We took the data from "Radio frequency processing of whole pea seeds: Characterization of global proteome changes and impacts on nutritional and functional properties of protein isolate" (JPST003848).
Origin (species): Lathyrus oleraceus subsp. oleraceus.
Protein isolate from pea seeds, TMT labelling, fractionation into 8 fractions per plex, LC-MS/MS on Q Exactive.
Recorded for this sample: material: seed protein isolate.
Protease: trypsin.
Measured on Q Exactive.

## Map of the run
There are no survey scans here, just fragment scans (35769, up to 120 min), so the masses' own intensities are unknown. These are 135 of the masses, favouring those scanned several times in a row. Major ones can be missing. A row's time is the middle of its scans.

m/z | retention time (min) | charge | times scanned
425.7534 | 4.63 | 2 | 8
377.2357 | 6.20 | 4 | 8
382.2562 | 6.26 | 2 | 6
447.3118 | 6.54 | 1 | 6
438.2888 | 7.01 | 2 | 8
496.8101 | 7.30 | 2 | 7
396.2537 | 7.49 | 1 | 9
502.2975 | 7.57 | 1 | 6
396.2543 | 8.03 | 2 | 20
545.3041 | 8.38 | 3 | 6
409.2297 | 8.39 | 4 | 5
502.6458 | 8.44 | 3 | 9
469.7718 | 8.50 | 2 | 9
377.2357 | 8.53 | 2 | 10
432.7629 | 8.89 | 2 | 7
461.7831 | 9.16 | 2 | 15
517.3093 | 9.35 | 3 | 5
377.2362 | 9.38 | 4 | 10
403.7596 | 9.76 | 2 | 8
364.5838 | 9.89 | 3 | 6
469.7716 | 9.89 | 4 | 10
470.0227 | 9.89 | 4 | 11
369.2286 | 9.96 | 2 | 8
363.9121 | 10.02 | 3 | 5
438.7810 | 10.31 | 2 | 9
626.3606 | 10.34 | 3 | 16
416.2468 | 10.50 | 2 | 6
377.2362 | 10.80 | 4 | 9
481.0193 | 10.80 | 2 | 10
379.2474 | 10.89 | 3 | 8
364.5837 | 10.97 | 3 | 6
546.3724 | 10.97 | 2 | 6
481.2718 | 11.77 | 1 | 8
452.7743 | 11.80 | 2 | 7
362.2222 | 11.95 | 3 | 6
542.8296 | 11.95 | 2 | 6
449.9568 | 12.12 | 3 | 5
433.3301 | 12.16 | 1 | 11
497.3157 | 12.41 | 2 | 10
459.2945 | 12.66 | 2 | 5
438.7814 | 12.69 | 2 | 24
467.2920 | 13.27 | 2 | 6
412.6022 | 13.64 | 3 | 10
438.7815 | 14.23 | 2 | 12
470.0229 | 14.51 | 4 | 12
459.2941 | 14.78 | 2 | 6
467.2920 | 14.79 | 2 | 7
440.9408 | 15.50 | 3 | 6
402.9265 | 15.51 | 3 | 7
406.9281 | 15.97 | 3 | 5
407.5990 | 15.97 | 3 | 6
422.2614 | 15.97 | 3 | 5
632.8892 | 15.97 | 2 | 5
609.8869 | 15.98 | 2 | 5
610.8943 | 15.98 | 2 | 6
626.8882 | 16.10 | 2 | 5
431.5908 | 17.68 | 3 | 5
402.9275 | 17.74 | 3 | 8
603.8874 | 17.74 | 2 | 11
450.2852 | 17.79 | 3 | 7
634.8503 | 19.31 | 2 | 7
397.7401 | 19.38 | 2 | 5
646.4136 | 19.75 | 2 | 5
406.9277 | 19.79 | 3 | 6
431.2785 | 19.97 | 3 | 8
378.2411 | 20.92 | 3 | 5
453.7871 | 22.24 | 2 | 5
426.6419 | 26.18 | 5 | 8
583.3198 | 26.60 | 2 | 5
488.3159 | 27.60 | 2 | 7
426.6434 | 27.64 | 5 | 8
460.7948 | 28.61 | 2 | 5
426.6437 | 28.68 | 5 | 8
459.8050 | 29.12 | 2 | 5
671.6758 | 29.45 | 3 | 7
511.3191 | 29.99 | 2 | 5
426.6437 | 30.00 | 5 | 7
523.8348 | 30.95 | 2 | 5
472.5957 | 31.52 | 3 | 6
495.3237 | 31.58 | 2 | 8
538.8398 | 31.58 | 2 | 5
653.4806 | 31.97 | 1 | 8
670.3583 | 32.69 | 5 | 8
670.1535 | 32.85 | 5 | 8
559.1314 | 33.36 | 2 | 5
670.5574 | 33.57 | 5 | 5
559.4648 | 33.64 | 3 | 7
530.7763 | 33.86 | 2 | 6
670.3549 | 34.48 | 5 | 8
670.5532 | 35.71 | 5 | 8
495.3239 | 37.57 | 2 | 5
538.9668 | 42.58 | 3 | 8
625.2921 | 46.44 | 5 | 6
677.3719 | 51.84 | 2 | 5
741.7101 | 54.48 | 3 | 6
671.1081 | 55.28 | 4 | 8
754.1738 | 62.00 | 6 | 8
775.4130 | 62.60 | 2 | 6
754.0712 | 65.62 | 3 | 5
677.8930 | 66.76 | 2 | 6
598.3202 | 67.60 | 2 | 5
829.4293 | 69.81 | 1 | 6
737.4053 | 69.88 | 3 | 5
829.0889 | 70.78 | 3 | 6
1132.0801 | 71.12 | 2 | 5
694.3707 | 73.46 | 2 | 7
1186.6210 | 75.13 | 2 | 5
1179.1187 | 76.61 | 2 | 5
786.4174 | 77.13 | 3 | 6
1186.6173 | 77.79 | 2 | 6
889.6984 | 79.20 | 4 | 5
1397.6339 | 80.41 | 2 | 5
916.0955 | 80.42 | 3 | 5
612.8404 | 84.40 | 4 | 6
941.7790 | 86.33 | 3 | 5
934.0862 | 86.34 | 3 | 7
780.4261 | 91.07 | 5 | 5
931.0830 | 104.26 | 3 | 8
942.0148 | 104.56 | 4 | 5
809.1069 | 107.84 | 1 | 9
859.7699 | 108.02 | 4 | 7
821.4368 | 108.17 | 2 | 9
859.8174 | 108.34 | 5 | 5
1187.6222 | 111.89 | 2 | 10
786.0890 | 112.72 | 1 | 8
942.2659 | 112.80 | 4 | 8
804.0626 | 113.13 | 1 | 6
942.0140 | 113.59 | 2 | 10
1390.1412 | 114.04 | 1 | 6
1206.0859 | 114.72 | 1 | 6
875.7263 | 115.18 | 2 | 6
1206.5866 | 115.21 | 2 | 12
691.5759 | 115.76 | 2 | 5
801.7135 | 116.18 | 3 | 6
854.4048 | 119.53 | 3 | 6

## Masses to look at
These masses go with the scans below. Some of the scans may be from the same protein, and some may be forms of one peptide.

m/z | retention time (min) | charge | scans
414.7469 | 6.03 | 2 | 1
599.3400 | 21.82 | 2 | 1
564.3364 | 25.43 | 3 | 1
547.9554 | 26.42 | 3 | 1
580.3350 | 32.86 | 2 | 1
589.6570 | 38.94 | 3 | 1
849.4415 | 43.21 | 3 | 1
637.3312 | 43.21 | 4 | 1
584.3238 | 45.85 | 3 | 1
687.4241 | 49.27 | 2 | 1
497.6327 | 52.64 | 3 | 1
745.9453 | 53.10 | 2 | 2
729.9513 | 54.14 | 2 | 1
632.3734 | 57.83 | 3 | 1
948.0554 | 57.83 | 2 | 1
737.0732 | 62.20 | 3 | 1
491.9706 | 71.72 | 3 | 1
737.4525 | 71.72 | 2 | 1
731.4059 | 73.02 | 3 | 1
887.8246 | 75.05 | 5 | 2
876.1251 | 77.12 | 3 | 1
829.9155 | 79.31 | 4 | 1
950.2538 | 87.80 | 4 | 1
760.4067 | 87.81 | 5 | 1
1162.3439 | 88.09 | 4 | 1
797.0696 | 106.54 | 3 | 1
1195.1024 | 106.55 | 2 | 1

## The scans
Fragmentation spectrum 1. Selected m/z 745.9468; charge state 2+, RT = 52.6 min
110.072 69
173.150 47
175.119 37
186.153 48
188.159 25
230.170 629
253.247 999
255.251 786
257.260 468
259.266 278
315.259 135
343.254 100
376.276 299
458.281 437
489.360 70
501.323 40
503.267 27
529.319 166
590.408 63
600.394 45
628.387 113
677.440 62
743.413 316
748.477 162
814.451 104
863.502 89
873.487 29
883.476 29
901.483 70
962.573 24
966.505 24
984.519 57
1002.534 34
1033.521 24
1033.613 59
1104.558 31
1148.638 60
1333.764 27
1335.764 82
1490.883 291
Top candidate: (tmt)-IDAVDASTIK(tmt)
Conf.: confident
Interpreted peaks: y1 = 376.28 | y2 = 489.36 | y3 = 590.41 | y4 = 677.44 | y5 = 748.48 | y6 = 863.50 | y7 = 962.57 | y8 = 1033.61 | y9 = 1148.64 | b1 = 343.25 | b2 = 458.28 | b3 = 529.32 | b4 = 628.39 | b5 = 743.41 | b6 = 814.45 | b7 = 901.48 | b8 = 1002.53 | b7-H2O = 883.48 | b8-H2O = 984.52 | a1 = 315.26 | a3 = 501.32 | a4 = 600.39 | a7 = 873.49 | parent = 1490.88 | whole tag = 230.17

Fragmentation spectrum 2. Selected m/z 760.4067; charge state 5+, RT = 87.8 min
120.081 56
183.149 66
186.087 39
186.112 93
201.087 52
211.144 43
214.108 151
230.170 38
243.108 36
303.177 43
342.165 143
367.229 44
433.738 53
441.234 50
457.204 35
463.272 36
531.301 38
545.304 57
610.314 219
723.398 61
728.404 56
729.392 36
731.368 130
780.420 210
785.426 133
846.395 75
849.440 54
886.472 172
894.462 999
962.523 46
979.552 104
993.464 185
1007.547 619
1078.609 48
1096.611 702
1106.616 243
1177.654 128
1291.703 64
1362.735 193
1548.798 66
Top candidate: (tmt)-HAGDLGNIVANAEGVAEATIVDNQIPLTGPNSVVGR
Conf.: fairly confident
Interpreted peaks: y7 = 728.40 | y8 = 785.43 | y9 = 886.47 | y11 = 1096.61 | b1 = 367.23 | b4 = 610.31 | b5 = 723.40 | b6 = 780.42 | b7 = 894.46 | b8 = 1007.55 | b9 = 1106.62 | b10 = 1177.65 | b11 = 1291.70 | b12 = 1362.74 | b14 = 1548.80 | y11-H2O = 1078.61 | a8 = 979.55 | int(IP-CO) = 183.15 | int(AN) = 186.09 | int(AE) = 201.09 | int(IP) = 211.14 | int(NQ) = 243.11 | int(VDNQ) = 457.20 | whole tag = 230.17

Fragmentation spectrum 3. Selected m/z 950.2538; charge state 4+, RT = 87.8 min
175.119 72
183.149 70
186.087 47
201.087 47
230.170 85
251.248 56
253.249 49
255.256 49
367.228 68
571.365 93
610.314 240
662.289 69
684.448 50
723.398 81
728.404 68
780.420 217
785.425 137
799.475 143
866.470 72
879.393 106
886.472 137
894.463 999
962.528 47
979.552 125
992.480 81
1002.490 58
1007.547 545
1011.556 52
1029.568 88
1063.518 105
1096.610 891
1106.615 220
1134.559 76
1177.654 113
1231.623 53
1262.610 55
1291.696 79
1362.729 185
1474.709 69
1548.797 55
The same neutral mass as scan 2, in a different charge state and at about the same time. Shared peaks include that scan's b10, b11, b12, b14, y7, y8, y9 and y11.
Top candidate: (tmt)-HAGDLGNIVANAEGVAEATIVDNQIPLTGPNSVVGR
Conf.: fairly confident
Interpreted peaks: y1 = 175.12 | y7 = 728.40 | y8 = 785.43 | y9 = 886.47 | y11 = 1096.61 | b1 = 367.23 | b4 = 610.31 | b5 = 723.40 | b6 = 780.42 | b7 = 894.46 | b8 = 1007.55 | b9 = 1106.62 | b10 = 1177.65 | b11 = 1291.70 | b12 = 1362.73 | b14 = 1548.80 | a7 = 866.47 | a8 = 979.55 | int(AN) = 186.09 | int(AE) = 201.09 | whole tag = 230.17

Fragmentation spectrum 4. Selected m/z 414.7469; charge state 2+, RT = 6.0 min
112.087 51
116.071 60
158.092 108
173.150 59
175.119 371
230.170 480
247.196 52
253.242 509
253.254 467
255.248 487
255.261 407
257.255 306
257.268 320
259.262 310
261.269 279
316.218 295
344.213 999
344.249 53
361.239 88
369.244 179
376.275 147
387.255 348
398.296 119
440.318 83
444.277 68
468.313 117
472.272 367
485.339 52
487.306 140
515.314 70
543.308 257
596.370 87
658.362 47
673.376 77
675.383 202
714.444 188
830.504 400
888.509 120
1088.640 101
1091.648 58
Top candidate: no confident match

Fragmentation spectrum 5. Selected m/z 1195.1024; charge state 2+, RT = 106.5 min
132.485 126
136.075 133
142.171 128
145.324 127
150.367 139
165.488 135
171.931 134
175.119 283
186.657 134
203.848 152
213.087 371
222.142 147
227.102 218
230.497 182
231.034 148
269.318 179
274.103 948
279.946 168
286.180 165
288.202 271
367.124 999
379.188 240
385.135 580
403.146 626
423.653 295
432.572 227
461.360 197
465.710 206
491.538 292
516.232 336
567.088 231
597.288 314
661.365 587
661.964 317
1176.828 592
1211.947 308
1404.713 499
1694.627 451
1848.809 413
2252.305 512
Top candidate: (ac)-STGDLLDIQPEELQFPFELR
Conf.: fairly confident
Interpreted peaks: y1 = 175.12 | y2 = 288.20 | y5 = 661.37 | y11 = 1404.71 | b4 = 403.15 | b5 = 516.23 | b2-H2O = 213.09 | b4-H2O = 385.14 | int(TGD) = 274.10 | int(PEELQ) = 597.29

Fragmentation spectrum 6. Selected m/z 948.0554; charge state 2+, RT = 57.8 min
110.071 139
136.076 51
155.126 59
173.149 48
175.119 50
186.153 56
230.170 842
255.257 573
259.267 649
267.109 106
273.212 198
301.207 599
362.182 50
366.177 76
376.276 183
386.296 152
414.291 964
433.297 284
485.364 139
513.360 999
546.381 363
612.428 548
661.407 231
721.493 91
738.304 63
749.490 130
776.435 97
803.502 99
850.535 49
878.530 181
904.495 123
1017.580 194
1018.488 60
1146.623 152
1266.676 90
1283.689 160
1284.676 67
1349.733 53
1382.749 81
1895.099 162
Top candidate: (tmt)-ALVVHELQDDLGK(tmt)
Conf.: confident
Interpreted peaks: y1 = 376.28 | y2 = 433.30 | y3 = 546.38 | y4 = 661.41 | y5 = 776.44 | y6 = 904.50 | y7 = 1017.58 | y8 = 1146.62 | y9 = 1283.69 | y10 = 1382.75 | b1 = 301.21 | b2 = 414.29 | b3 = 513.36 | b4 = 612.43 | b5 = 749.49 | b6 = 878.53 | b10 = 1349.73 | a1 = 273.21 | a2 = 386.30 | a3 = 485.36 | a5 = 721.49 | a6 = 850.54 | parent = 1895.10 | int(HE) = 267.11 | int(VHE) = 366.18 | Imm-H = 110.07 | whole tag = 230.17

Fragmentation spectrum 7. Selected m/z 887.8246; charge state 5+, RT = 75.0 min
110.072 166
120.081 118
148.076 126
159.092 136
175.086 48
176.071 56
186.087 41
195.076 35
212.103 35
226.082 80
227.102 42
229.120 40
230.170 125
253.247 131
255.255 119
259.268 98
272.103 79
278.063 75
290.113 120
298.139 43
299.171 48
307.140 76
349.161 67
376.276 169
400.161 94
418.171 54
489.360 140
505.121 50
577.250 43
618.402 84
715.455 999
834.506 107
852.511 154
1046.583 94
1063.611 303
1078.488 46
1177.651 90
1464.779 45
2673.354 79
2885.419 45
Top candidate: not identified

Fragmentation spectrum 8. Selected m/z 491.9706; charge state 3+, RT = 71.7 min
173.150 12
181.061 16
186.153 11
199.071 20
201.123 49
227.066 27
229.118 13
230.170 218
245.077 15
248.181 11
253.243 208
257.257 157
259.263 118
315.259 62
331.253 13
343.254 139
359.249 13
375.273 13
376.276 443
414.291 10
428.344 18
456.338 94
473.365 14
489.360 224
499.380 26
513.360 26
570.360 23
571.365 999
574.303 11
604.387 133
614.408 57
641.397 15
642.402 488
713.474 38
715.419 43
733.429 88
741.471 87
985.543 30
Top candidate: (tmt)-LLDAVEDLK(tmt)
Conf.: confident
Interpreted peaks: y1 = 376.28 | y2 = 489.36 | y3 = 604.39 | y4 = 733.43 | b1 = 343.25 | b2 = 456.34 | b3 = 571.37 | b4 = 642.40 | b5 = 741.47 | b7 = 985.54 | y1-NH3 = 359.25 | y4-H2O = 715.42 | a1 = 315.26 | a2 = 428.34 | a4 = 614.41 | a5 = 713.47 | int(LD-CO) = 201.12 | int(ED-H2O) = 227.07 | int(LD) = 229.12 | int(ED) = 245.08 | whole tag = 230.17

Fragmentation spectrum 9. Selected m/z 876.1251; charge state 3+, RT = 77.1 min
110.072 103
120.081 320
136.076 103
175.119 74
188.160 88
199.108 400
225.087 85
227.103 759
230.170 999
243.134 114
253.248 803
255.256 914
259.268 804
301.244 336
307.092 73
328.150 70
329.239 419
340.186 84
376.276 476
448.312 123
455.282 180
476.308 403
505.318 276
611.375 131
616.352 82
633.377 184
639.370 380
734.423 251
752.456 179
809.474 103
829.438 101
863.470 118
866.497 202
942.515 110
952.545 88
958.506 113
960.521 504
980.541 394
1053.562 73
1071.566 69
Top candidate: (tmt)-GPAPYNLEVPTYSFLEENK(tmt)
Conf.: fairly confident
Interpreted peaks: y1 = 376.28 | b3 = 455.28 | b6 = 829.44 | b7 = 942.52 | b8 = 1071.57 | b8-H2O = 1053.56 | Imm-F = 120.08 | Imm-Y = 136.08 | whole tag = 230.17

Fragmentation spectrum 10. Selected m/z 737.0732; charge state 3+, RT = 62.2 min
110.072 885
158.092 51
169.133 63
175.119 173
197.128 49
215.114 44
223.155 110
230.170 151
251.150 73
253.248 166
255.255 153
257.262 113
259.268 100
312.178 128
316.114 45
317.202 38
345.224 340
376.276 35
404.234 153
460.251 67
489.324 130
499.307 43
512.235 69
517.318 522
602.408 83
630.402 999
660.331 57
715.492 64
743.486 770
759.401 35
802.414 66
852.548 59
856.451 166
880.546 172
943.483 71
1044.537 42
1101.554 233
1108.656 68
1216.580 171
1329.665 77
Top candidate: (tmt)-SSLLLHIDGTSPVAEDIGR
Conf.: confident
Interpreted peaks: y1 = 175.12 | y3 = 345.22 | y4 = 460.25 | y6 = 660.33 | y7 = 759.40 | y8 = 856.45 | y9 = 943.48 | y10 = 1044.54 | y11 = 1101.55 | y12 = 1216.58 | y13 = 1329.67 | b1 = 317.20 | b2 = 404.23 | b3 = 517.32 | b4 = 630.40 | b5 = 743.49 | b6 = 880.55 | b8 = 1108.66 | y1-NH3 = 158.09 | y2-NH3 = 215.11 | b3-H2O = 499.31 | a3 = 489.32 | a4 = 602.41 | a5 = 715.49 | a6 = 852.55 | int(PV-CO) = 169.13 | int(PV) = 197.13 | int(LH-CO) = 223.16 | int(LH) = 251.15 | int(AED) = 316.11 | int(PVAED) = 512.24 | Imm-H = 110.07 | whole tag = 230.17

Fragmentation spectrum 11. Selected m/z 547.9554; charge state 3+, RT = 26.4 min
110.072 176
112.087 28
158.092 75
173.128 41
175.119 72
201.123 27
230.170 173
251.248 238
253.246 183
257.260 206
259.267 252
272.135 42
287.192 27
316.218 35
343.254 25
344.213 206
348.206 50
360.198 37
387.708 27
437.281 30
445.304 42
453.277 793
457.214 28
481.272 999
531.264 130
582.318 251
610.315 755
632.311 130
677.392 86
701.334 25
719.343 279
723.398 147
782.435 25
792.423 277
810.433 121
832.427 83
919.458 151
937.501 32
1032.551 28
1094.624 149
Top candidate: (tmt)-GGHELSLSTGNAGGR
Conf.: confident
Interpreted peaks: y1 = 175.12 | y4 = 360.20 | y6 = 531.26 | y7 = 632.31 | y8 = 719.34 | y9 = 832.43 | y10 = 919.46 | y11 = 1032.55 | b1 = 287.19 | b2 = 344.21 | b3 = 481.27 | b4 = 610.32 | b5 = 723.40 | b6 = 810.43 | y1-NH3 = 158.09 | y3-NH3 = 272.14 | y5-NH3 = 457.21 | y8-H2O = 701.33 | b6-H2O = 792.42 | a2 = 316.22 | a3 = 453.28 | a4 = 582.32 | a6 = 782.44 | int(LS-CO) = 173.13 | int(LS) = 201.12 | Imm-H = 110.07 | Imm-R-NH3 = 112.09 | whole tag = 230.17

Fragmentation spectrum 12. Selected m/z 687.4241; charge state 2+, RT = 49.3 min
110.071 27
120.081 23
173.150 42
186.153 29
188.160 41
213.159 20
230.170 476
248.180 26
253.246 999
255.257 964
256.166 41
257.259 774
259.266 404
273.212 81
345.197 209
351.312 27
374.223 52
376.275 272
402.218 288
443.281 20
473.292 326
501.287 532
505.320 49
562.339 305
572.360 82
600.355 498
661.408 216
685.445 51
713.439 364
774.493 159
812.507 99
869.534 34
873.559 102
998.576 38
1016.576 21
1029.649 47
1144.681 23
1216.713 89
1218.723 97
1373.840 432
Top candidate: (tmt)-DGVVLVGEK(tmt)
Conf.: confident
Interpreted peaks: y1 = 376.28 | y2 = 505.32 | y3 = 562.34 | y4 = 661.41 | y5 = 774.49 | y6 = 873.56 | y8 = 1029.65 | b1 = 345.20 | b2 = 402.22 | b3 = 501.29 | b4 = 600.36 | b5 = 713.44 | b6 = 812.51 | b7 = 869.53 | b8 = 998.58 | a2 = 374.22 | a3 = 473.29 | a4 = 572.36 | a5 = 685.45 | parent = 1373.84 | int(VL) = 213.16 | int(GVV) = 256.17 | whole tag = 230.17

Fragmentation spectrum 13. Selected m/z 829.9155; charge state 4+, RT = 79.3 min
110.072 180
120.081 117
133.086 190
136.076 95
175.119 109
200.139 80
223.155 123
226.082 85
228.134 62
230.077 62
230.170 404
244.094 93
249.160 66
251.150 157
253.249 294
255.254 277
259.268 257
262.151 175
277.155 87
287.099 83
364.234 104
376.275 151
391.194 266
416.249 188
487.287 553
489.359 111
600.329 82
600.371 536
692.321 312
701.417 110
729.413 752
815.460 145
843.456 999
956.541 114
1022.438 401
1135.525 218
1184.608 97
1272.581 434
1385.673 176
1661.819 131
Top candidate: (tmt)-WALENLADNGDNIYIIHISQDSVDESR
Conf.: confident
Interpreted peaks: y1 = 175.12 | y2 = 262.15 | y3 = 391.19 | y6 = 692.32 | y9 = 1022.44 | y10 = 1135.53 | y11 = 1272.58 | y12 = 1385.67 | y14 = 1661.82 | b1 = 416.25 | b2 = 487.29 | b3 = 600.37 | b4 = 729.41 | b5 = 843.46 | b6 = 956.54 | a4 = 701.42 | a5 = 815.46 | int(NL-CO) = 200.14 | int(IH-CO) = 223.16 | int(EN-H2O) = 226.08 | int(NL) = 228.13 | int(DN) = 230.08 | int(EN) = 244.09 | int(IY-CO) = 249.16 | int(IH) = 251.15 | int(IY) = 277.16 | int(DNG) = 287.10 | int(IIH) = 364.23 | Imm-H = 110.07 | Imm-Y = 136.08 | whole tag = 230.17

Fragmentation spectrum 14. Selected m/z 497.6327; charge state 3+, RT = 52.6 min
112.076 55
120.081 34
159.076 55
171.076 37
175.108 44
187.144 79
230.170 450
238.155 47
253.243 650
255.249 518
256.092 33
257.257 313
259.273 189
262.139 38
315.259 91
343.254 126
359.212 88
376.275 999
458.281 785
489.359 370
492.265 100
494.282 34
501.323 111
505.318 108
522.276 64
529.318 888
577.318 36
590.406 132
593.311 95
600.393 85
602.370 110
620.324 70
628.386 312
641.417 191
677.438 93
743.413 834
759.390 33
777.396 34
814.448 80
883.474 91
Same neutral mass as scan 1, at another charge and at about the same time. Shared peaks include scan 1's b3, b4, b5, b6, y1, y2, y3 and y4.
Top candidate: (tmt)-IDAVDASTIK(tmt)
Conf.: confident
Interpreted peaks: y1 = 376.28 | y2 = 489.36 | y3 = 590.41 | y4 = 677.44 | b1 = 343.25 | b2 = 458.28 | b3 = 529.32 | b4 = 628.39 | b5 = 743.41 | b6 = 814.45 | b7-H2O = 883.47 | a1 = 315.26 | a3 = 501.32 | a4 = 600.39 | int(AS) = 159.08 | whole tag = 230.17

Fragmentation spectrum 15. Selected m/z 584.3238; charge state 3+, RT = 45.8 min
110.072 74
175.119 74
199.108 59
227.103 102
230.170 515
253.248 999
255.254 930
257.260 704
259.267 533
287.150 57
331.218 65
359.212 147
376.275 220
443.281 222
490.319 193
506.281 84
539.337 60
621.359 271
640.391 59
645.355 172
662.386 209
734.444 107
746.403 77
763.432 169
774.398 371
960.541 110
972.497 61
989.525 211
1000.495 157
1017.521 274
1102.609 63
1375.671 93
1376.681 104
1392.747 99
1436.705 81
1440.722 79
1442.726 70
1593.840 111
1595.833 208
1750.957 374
Top candidate: (tmt)-EFREPEIMNK(tmt)
Conf.: confident
Interpreted peaks: y1 = 376.28 | y2 = 490.32 | y3 = 621.36 | y4 = 734.44 | y6 = 960.54 | y9 = 1392.75 | b1 = 359.21 | b2 = 506.28 | b3 = 662.39 | b6 = 1017.52 | b3-NH3 = 645.36 | b4-NH3 = 774.40 | b6-NH3 = 1000.50 | a1 = 331.22 | a6 = 989.53 | parent = 1750.96 | whole tag = 230.17

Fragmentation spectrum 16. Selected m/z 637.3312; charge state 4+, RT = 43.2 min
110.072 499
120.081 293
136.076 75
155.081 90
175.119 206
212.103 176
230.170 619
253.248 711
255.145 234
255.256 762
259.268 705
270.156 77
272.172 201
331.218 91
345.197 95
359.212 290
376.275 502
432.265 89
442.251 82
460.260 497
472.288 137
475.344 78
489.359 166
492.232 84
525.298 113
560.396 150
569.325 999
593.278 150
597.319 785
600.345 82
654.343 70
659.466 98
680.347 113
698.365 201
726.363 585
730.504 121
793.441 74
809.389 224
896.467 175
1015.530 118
Top candidate: (tmt)-DM(ox)TFENTAGPQNHQAVALK(tmt)
Conf.: fairly confident
Interpreted peaks: y1 = 376.28 | y2 = 489.36 | y3 = 560.40 | y4 = 659.47 | y5 = 730.50 | b1 = 345.20 | b2 = 492.23 | b3 = 593.28 | Imm-H = 110.07 | Imm-F = 120.08 | whole tag = 230.17

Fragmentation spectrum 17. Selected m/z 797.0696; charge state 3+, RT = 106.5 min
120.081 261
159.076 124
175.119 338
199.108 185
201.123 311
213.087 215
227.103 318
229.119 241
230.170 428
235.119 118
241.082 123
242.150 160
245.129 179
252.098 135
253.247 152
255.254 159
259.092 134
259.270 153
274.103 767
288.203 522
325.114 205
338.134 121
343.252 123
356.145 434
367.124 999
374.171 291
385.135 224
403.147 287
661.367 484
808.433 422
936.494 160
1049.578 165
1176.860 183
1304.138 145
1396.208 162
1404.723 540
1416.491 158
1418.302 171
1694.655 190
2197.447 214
Same neutral mass as scan 5, at another charge and at about the same time. The peaks in common include scan 5's b4, y1, y2, y5 and y11.
Top candidate: (ac)-STGDLLDIQPEELQFPFELR
Conf.: fairly confident
Interpreted peaks: y1 = 175.12 | y2 = 288.20 | y5 = 661.37 | y6 = 808.43 | y7 = 936.49 | y8 = 1049.58 | y11 = 1404.72 | b4 = 403.15 | b2-H2O = 213.09 | b4-H2O = 385.14 | int(TGD) = 274.10 | int(PEE-H2O) = 338.13 | int(PEE) = 356.15 | int(PFE) = 374.17 | Imm-F = 120.08

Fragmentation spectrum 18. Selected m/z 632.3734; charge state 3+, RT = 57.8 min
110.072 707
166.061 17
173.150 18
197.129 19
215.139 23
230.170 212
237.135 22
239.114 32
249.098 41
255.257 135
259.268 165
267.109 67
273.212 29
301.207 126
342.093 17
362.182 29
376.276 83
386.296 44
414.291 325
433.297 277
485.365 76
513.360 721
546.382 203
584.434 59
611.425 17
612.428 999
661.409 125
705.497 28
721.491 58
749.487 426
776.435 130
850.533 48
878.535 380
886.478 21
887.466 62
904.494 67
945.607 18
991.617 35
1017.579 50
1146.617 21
The same neutral mass as scan 6, in a different charge state and at about the same time. The peaks in common include that scan's y1, y2, y3, y4, y5, y6, y7 and y8.
Top candidate: (tmt)-ALVVHELQDDLGK(tmt)
Conf.: confident
Interpreted peaks: y1 = 376.28 | y2 = 433.30 | y3 = 546.38 | y4 = 661.41 | y5 = 776.44 | y6 = 904.49 | y7 = 1017.58 | y8 = 1146.62 | b1 = 301.21 | b2 = 414.29 | b3 = 513.36 | b4 = 612.43 | b5 = 749.49 | b6 = 878.54 | b7 = 991.62 | y6-H2O = 886.48 | y6-NH3 = 887.47 | a1 = 273.21 | a2 = 386.30 | a3 = 485.37 | a4 = 584.43 | a5 = 721.49 | a6 = 850.53 | int(VH) = 237.14 | int(HE-CO) = 239.11 | int(HE-H2O) = 249.10 | int(HE) = 267.11 | Imm-H = 110.07 | whole tag = 230.17

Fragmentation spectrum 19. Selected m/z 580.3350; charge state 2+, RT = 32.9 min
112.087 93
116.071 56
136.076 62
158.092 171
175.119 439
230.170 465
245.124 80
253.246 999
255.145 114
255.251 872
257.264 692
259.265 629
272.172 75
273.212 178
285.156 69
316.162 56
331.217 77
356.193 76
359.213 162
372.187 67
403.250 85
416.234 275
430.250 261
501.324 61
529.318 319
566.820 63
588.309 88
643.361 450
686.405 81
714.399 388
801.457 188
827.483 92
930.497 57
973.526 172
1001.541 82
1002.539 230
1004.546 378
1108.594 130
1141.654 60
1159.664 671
Top candidate: (tmt)-EAVNALASR
Conf.: confident
Interpreted peaks: y1 = 175.12 | y8 = 801.46 | b1 = 359.21 | b2 = 430.25 | b3 = 529.32 | b4 = 643.36 | b5 = 714.40 | b6 = 827.48 | y1-NH3 = 158.09 | y2-NH3 = 245.12 | y3-NH3 = 316.16 | a1 = 331.22 | a3 = 501.32 | a5 = 686.41 | parent = 1159.66 | int(AVN) = 285.16 | int(AVNA) = 356.19 | Imm-R-NH3 = 112.09 | whole tag = 230.17

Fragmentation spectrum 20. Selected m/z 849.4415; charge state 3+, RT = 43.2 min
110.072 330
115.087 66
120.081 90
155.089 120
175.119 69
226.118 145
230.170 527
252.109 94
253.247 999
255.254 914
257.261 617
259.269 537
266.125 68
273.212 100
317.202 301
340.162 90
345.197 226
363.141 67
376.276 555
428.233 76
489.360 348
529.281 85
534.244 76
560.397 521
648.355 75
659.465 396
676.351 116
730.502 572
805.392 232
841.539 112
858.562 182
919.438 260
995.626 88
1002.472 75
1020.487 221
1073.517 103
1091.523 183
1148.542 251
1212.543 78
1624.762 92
Same neutral mass as scan 16, at another charge and at about the same time. Shared peaks include scan 16's b1, y1, y2, y3, y4 and y5.
Top candidate: (tmt)-DM(ox)TFENTAGPQNHQAVALK(tmt)
Conf.: confident
Interpreted peaks: y1 = 376.28 | y2 = 489.36 | y3 = 560.40 | y4 = 659.47 | y5 = 730.50 | y6 = 858.56 | y7 = 995.63 | b1 = 345.20 | b9 = 1212.54 | y6-NH3 = 841.54 | b2-CH4SO = 428.23 | b3-CH4SO = 529.28 | b4-CH4SO = 676.35 | b5-CH4SO = 805.39 | b6-CH4SO = 919.44 | b7-CH4SO = 1020.49 | b8-CH4SO = 1091.52 | b9-CH4SO = 1148.54 | b13-CH4SO = 1624.76 | a1 = 317.20 | int(AGP) = 226.12 | int(PQN) = 340.16 | Imm-H = 110.07 | Imm-F = 120.08 | whole tag = 230.17

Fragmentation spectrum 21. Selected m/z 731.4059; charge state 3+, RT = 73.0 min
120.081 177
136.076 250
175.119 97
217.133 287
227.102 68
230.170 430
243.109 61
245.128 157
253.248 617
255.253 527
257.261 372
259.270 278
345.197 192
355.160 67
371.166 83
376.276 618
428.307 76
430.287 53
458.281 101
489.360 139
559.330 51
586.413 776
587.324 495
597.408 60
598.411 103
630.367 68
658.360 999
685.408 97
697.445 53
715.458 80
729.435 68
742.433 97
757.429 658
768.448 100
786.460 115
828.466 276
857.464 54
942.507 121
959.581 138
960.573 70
Top candidate: (tmt)-DLEAVANQYPFEPLK(tmt)
Conf.: confident
Interpreted peaks: y1 = 376.28 | y2 = 489.36 | y3 = 586.41 | y4 = 715.46 | y6 = 959.58 | b1 = 345.20 | b2 = 458.28 | b3 = 587.32 | b4 = 658.36 | b5 = 757.43 | b6 = 828.47 | b7 = 942.51 | y4-H2O = 697.45 | a2 = 430.29 | a3 = 559.33 | a4 = 630.37 | a5 = 729.44 | int(PF-CO) = 217.13 | int(EP) = 227.10 | int(NQ) = 243.11 | int(PF) = 245.13 | Imm-F = 120.08 | Imm-Y = 136.08 | whole tag = 230.17

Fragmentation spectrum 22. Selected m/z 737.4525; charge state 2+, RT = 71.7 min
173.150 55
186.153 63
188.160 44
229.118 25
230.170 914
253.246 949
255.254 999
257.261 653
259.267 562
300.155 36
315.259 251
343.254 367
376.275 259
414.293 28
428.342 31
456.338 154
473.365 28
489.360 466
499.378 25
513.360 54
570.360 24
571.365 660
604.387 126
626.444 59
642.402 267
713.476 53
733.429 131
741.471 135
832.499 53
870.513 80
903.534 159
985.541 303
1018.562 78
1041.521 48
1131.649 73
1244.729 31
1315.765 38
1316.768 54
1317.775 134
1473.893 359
Same neutral mass as scan 8, at another charge and at about the same time. Recurring here: scan 8's b3, b4, b5, b7, y1, y2, y3 and y4.
Top candidate: (tmt)-LLDAVEDLK(tmt)
Conf.: confident
Interpreted peaks: y1 = 376.28 | y2 = 489.36 | y3 = 604.39 | y4 = 733.43 | y5 = 832.50 | y6 = 903.53 | y7 = 1018.56 | y8 = 1131.65 | b1 = 343.25 | b2 = 456.34 | b3 = 571.37 | b4 = 642.40 | b5 = 741.47 | b6 = 870.51 | b7 = 985.54 | a1 = 315.26 | a2 = 428.34 | a5 = 713.48 | parent = 1473.89 | int(LD) = 229.12 | int(LDA) = 300.16 | whole tag = 230.17

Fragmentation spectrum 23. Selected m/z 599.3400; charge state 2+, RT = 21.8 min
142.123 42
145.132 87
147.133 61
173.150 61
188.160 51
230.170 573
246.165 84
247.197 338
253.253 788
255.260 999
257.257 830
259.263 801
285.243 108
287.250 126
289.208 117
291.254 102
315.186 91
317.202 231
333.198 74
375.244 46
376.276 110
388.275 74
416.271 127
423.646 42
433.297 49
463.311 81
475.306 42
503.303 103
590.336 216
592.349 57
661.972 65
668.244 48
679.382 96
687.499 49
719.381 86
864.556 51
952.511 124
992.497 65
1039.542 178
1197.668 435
Top candidate: unidentified

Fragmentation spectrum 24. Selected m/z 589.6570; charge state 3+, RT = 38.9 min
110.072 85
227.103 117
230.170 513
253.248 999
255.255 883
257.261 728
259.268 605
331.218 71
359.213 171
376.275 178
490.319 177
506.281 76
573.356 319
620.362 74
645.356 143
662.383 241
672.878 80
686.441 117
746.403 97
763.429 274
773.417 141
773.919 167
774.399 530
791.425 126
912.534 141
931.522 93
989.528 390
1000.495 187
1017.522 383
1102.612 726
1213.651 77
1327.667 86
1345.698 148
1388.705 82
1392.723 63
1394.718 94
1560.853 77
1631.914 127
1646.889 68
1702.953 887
Against scan 15, the neutral mass is about 16.00 Da heavier. The peaks in common include that scan's b1, b2, b3, b6, y1 and y2.
Top candidate: (tmt)-EFREPEIM(ox)NK(tmt)
Conf.: confident
Interpreted peaks: y1 = 376.28 | y2 = 490.32 | b1 = 359.21 | b2 = 506.28 | b3 = 662.38 | b4 = 791.43 | b6 = 1017.52 | y3-CH4SO = 573.36 | y4-CH4SO = 686.44 | y6-CH4SO = 912.53 | b3-NH3 = 645.36 | b4-H2O = 773.42 | b4-NH3 = 774.40 | b6-NH3 = 1000.50 | a1 = 331.22 | a4 = 763.43 | a6 = 989.53 | whole tag = 230.17

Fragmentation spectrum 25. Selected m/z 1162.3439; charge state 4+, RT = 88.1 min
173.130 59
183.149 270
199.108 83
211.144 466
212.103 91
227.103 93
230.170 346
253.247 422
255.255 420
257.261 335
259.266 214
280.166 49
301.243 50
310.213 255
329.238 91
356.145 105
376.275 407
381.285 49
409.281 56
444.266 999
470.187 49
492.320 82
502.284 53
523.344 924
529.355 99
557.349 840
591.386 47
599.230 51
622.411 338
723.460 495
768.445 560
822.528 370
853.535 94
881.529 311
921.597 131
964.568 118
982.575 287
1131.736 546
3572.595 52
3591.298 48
Top candidate: (tmt)-VDIPNITPEENEGDDADDNEK(tmt)NDTESSIPLVVTVFK(tmt)
Conf.: fairly confident
Interpreted peaks: y1 = 376.28 | y2 = 523.34 | y3 = 622.41 | y4 = 723.46 | y5 = 822.53 | y6 = 921.60 | y8 = 1131.74 | b1 = 329.24 | b2 = 444.27 | b3 = 557.35 | b5 = 768.45 | b6 = 881.53 | b7 = 982.58 | b7-H2O = 964.57 | a1 = 301.24 | a3 = 529.36 | a6 = 853.54 | int(IP-CO) = 183.15 | int(TP) = 199.11 | int(IP) = 211.14 | int(PN) = 212.10 | int(PE) = 227.10 | int(PLV) = 310.21 | int(PEE) = 356.15 | int(PLVV) = 409.28 | int(PEEN) = 470.19 | int(PEENE) = 599.23 | whole tag = 230.17

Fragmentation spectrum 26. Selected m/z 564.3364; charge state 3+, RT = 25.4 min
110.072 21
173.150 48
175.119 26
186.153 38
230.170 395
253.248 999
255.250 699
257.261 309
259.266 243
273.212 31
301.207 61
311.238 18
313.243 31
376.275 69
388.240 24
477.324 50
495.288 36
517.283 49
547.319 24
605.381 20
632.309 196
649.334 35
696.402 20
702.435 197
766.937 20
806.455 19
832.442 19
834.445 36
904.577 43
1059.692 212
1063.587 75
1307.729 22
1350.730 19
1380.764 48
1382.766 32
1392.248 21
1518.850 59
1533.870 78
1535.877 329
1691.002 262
Top candidate: (tmt)-ASEDK(tmt)PQTK(tmt)
Conf.: confident
Interpreted peaks: y1 = 376.28 | y2 = 477.32 | y3 = 605.38 | y4 = 702.44 | y5 = 1059.69 | b1 = 301.21 | b2 = 388.24 | b3 = 517.28 | b4 = 632.31 | b5(2+) = 495.29 | a1 = 273.21 | parent = 1691.00 | whole tag = 230.17

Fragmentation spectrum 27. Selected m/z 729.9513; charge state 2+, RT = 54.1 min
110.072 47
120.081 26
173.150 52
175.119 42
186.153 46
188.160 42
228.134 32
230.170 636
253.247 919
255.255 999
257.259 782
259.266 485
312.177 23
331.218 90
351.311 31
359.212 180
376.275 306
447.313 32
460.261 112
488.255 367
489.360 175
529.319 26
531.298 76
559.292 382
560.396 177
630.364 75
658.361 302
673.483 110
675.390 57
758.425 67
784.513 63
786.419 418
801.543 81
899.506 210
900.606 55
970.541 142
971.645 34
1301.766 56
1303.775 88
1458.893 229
Top candidate: (tmt)-EEAVQLALK(tmt)
Conf.: confident
Interpreted peaks: y1 = 376.28 | y2 = 489.36 | y3 = 560.40 | y4 = 673.48 | y5 = 801.54 | y6 = 900.61 | y7 = 971.65 | b1 = 359.21 | b2 = 488.26 | b3 = 559.29 | b4 = 658.36 | b5 = 786.42 | b6 = 899.51 | b7 = 970.54 | y5-NH3 = 784.51 | a1 = 331.22 | a2 = 460.26 | a3 = 531.30 | a4 = 630.36 | a5 = 758.43 | parent = 1458.89 | int(VQ) = 228.13 | whole tag = 230.17

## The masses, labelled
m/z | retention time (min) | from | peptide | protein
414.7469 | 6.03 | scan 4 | unlabelled | -
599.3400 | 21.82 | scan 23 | unlabelled | -
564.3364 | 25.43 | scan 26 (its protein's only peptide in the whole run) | (tmt)-ASEDK(tmt)PQTK(tmt) | Transducin beta-like protein 2 (A0A9D4XWY0) (rests on one peptide)
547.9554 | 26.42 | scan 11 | (tmt)-GGHELSLSTGNAGGR | SODCP
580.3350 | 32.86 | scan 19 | (tmt)-EAVNALASR | Pectinesterase (A0A9D4VWF3)
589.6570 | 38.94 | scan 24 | (tmt)-EFREPEIM(ox)NK(tmt) | UspA domain-containing protein (A0A9D5A1D2)
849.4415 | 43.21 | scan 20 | (tmt)-DM(ox)TFENTAGPQNHQAVALK(tmt) | Pectinesterase (A0A9D4VWF3)
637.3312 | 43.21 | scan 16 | (tmt)-DM(ox)TFENTAGPQNHQAVALK(tmt) | Pectinesterase (A0A9D4VWF3)
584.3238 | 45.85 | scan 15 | (tmt)-EFREPEIMNK(tmt) | UspA domain-containing protein (A0A9D5A1D2)
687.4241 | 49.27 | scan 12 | (tmt)-DGVVLVGEK(tmt) | Proteasome subunit alpha type (A0A9D4YI37)
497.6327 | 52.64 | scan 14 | (tmt)-IDAVDASTIK(tmt) | mitochondrial processing peptidase (A0A9D4Y4M4)
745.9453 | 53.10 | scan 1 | (tmt)-IDAVDASTIK(tmt) | mitochondrial processing peptidase (A0A9D4Y4M4)
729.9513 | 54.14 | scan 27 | (tmt)-EEAVQLALK(tmt) | Proteasome subunit alpha type (A0A9D4YI37)
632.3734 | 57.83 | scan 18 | (tmt)-ALVVHELQDDLGK(tmt) | SODCP
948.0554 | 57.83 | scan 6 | (tmt)-ALVVHELQDDLGK(tmt) | SODCP
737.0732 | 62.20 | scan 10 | (tmt)-SSLLLHIDGTSPVAEDIGR | mitochondrial processing peptidase (A0A9D4Y4M4)
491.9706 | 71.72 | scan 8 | (tmt)-LLDAVEDLK(tmt) | UspA domain-containing protein (A0A9D5A1D2)
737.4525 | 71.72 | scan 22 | (tmt)-LLDAVEDLK(tmt) | UspA domain-containing protein (A0A9D5A1D2)
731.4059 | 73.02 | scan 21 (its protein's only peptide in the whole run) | (tmt)-DLEAVANQYPFEPLK(tmt) | aspartate--tRNA ligase (A0A9D4W273) (rests on one peptide)
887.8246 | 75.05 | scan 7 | unlabelled | -
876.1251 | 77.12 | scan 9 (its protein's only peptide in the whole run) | (tmt)-GPAPYNLEVPTYSFLEENK(tmt) | quinol--cytochrome-c reductase (A0A9D4XW23) (rests on one peptide)
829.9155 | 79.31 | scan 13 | (tmt)-WALENLADNGDNIYIIHISQDSVDESR | UspA domain-containing protein (A0A9D5A1D2)
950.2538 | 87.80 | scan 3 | (tmt)-HAGDLGNIVANAEGVAEATIVDNQIPLTGPNSVVGR | SODCP
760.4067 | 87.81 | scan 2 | (tmt)-HAGDLGNIVANAEGVAEATIVDNQIPLTGPNSVVGR | SODCP
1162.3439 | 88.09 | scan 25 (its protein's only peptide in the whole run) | (tmt)-VDIPNITPEENEGDDADDNEK(tmt)NDTESSIPLVVTVFK(tmt) | Mitochondrial glycoprotein (A0A9D4XZC5) (rests on one peptide)
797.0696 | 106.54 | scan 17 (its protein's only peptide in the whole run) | (ac)-STGDLLDIQPEELQFPFELR | Vesicle-associated protein 1-2 (A0A9D5B032) (rests on one peptide)
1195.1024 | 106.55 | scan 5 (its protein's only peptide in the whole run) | (ac)-STGDLLDIQPEELQFPFELR | Vesicle-associated protein 1-2 (A0A9D5B032) (rests on one peptide)

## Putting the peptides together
- Scans 1, 10 and 14: 2 peptides of mitochondrial processing peptidase (KIW84_034697, A0A9D4Y4M4). These scans cover residues 449-467 and 485-494 of its 532 residues.
- Scans 2, 3, 6, 11 and 18: 3 peptides of Superoxide dismutase [Cu-Zn], chloroplastic (SODCP, P11964). These scans cover residues 128-191 of its 202 residues.
- Scans 8, 13, 15, 22 and 24: 3 peptides of UspA domain-containing protein (KIW84_076603, A0A9D5A1D2). These scans cover residues 48-74, 90-99 and 136-144 of its 187 residues.
- Scans 12 and 27: 2 peptides of Proteasome subunit alpha type (KIW84_024936, A0A9D4YI37). These scans cover residues 41-49 and 186-194 of its 250 residues.
- Scans 16, 19 and 20: 2 peptides of Pectinesterase (KIW84_076417, A0A9D4VWF3). These scans cover residues 192-200 and 271-289 of its 490 residues.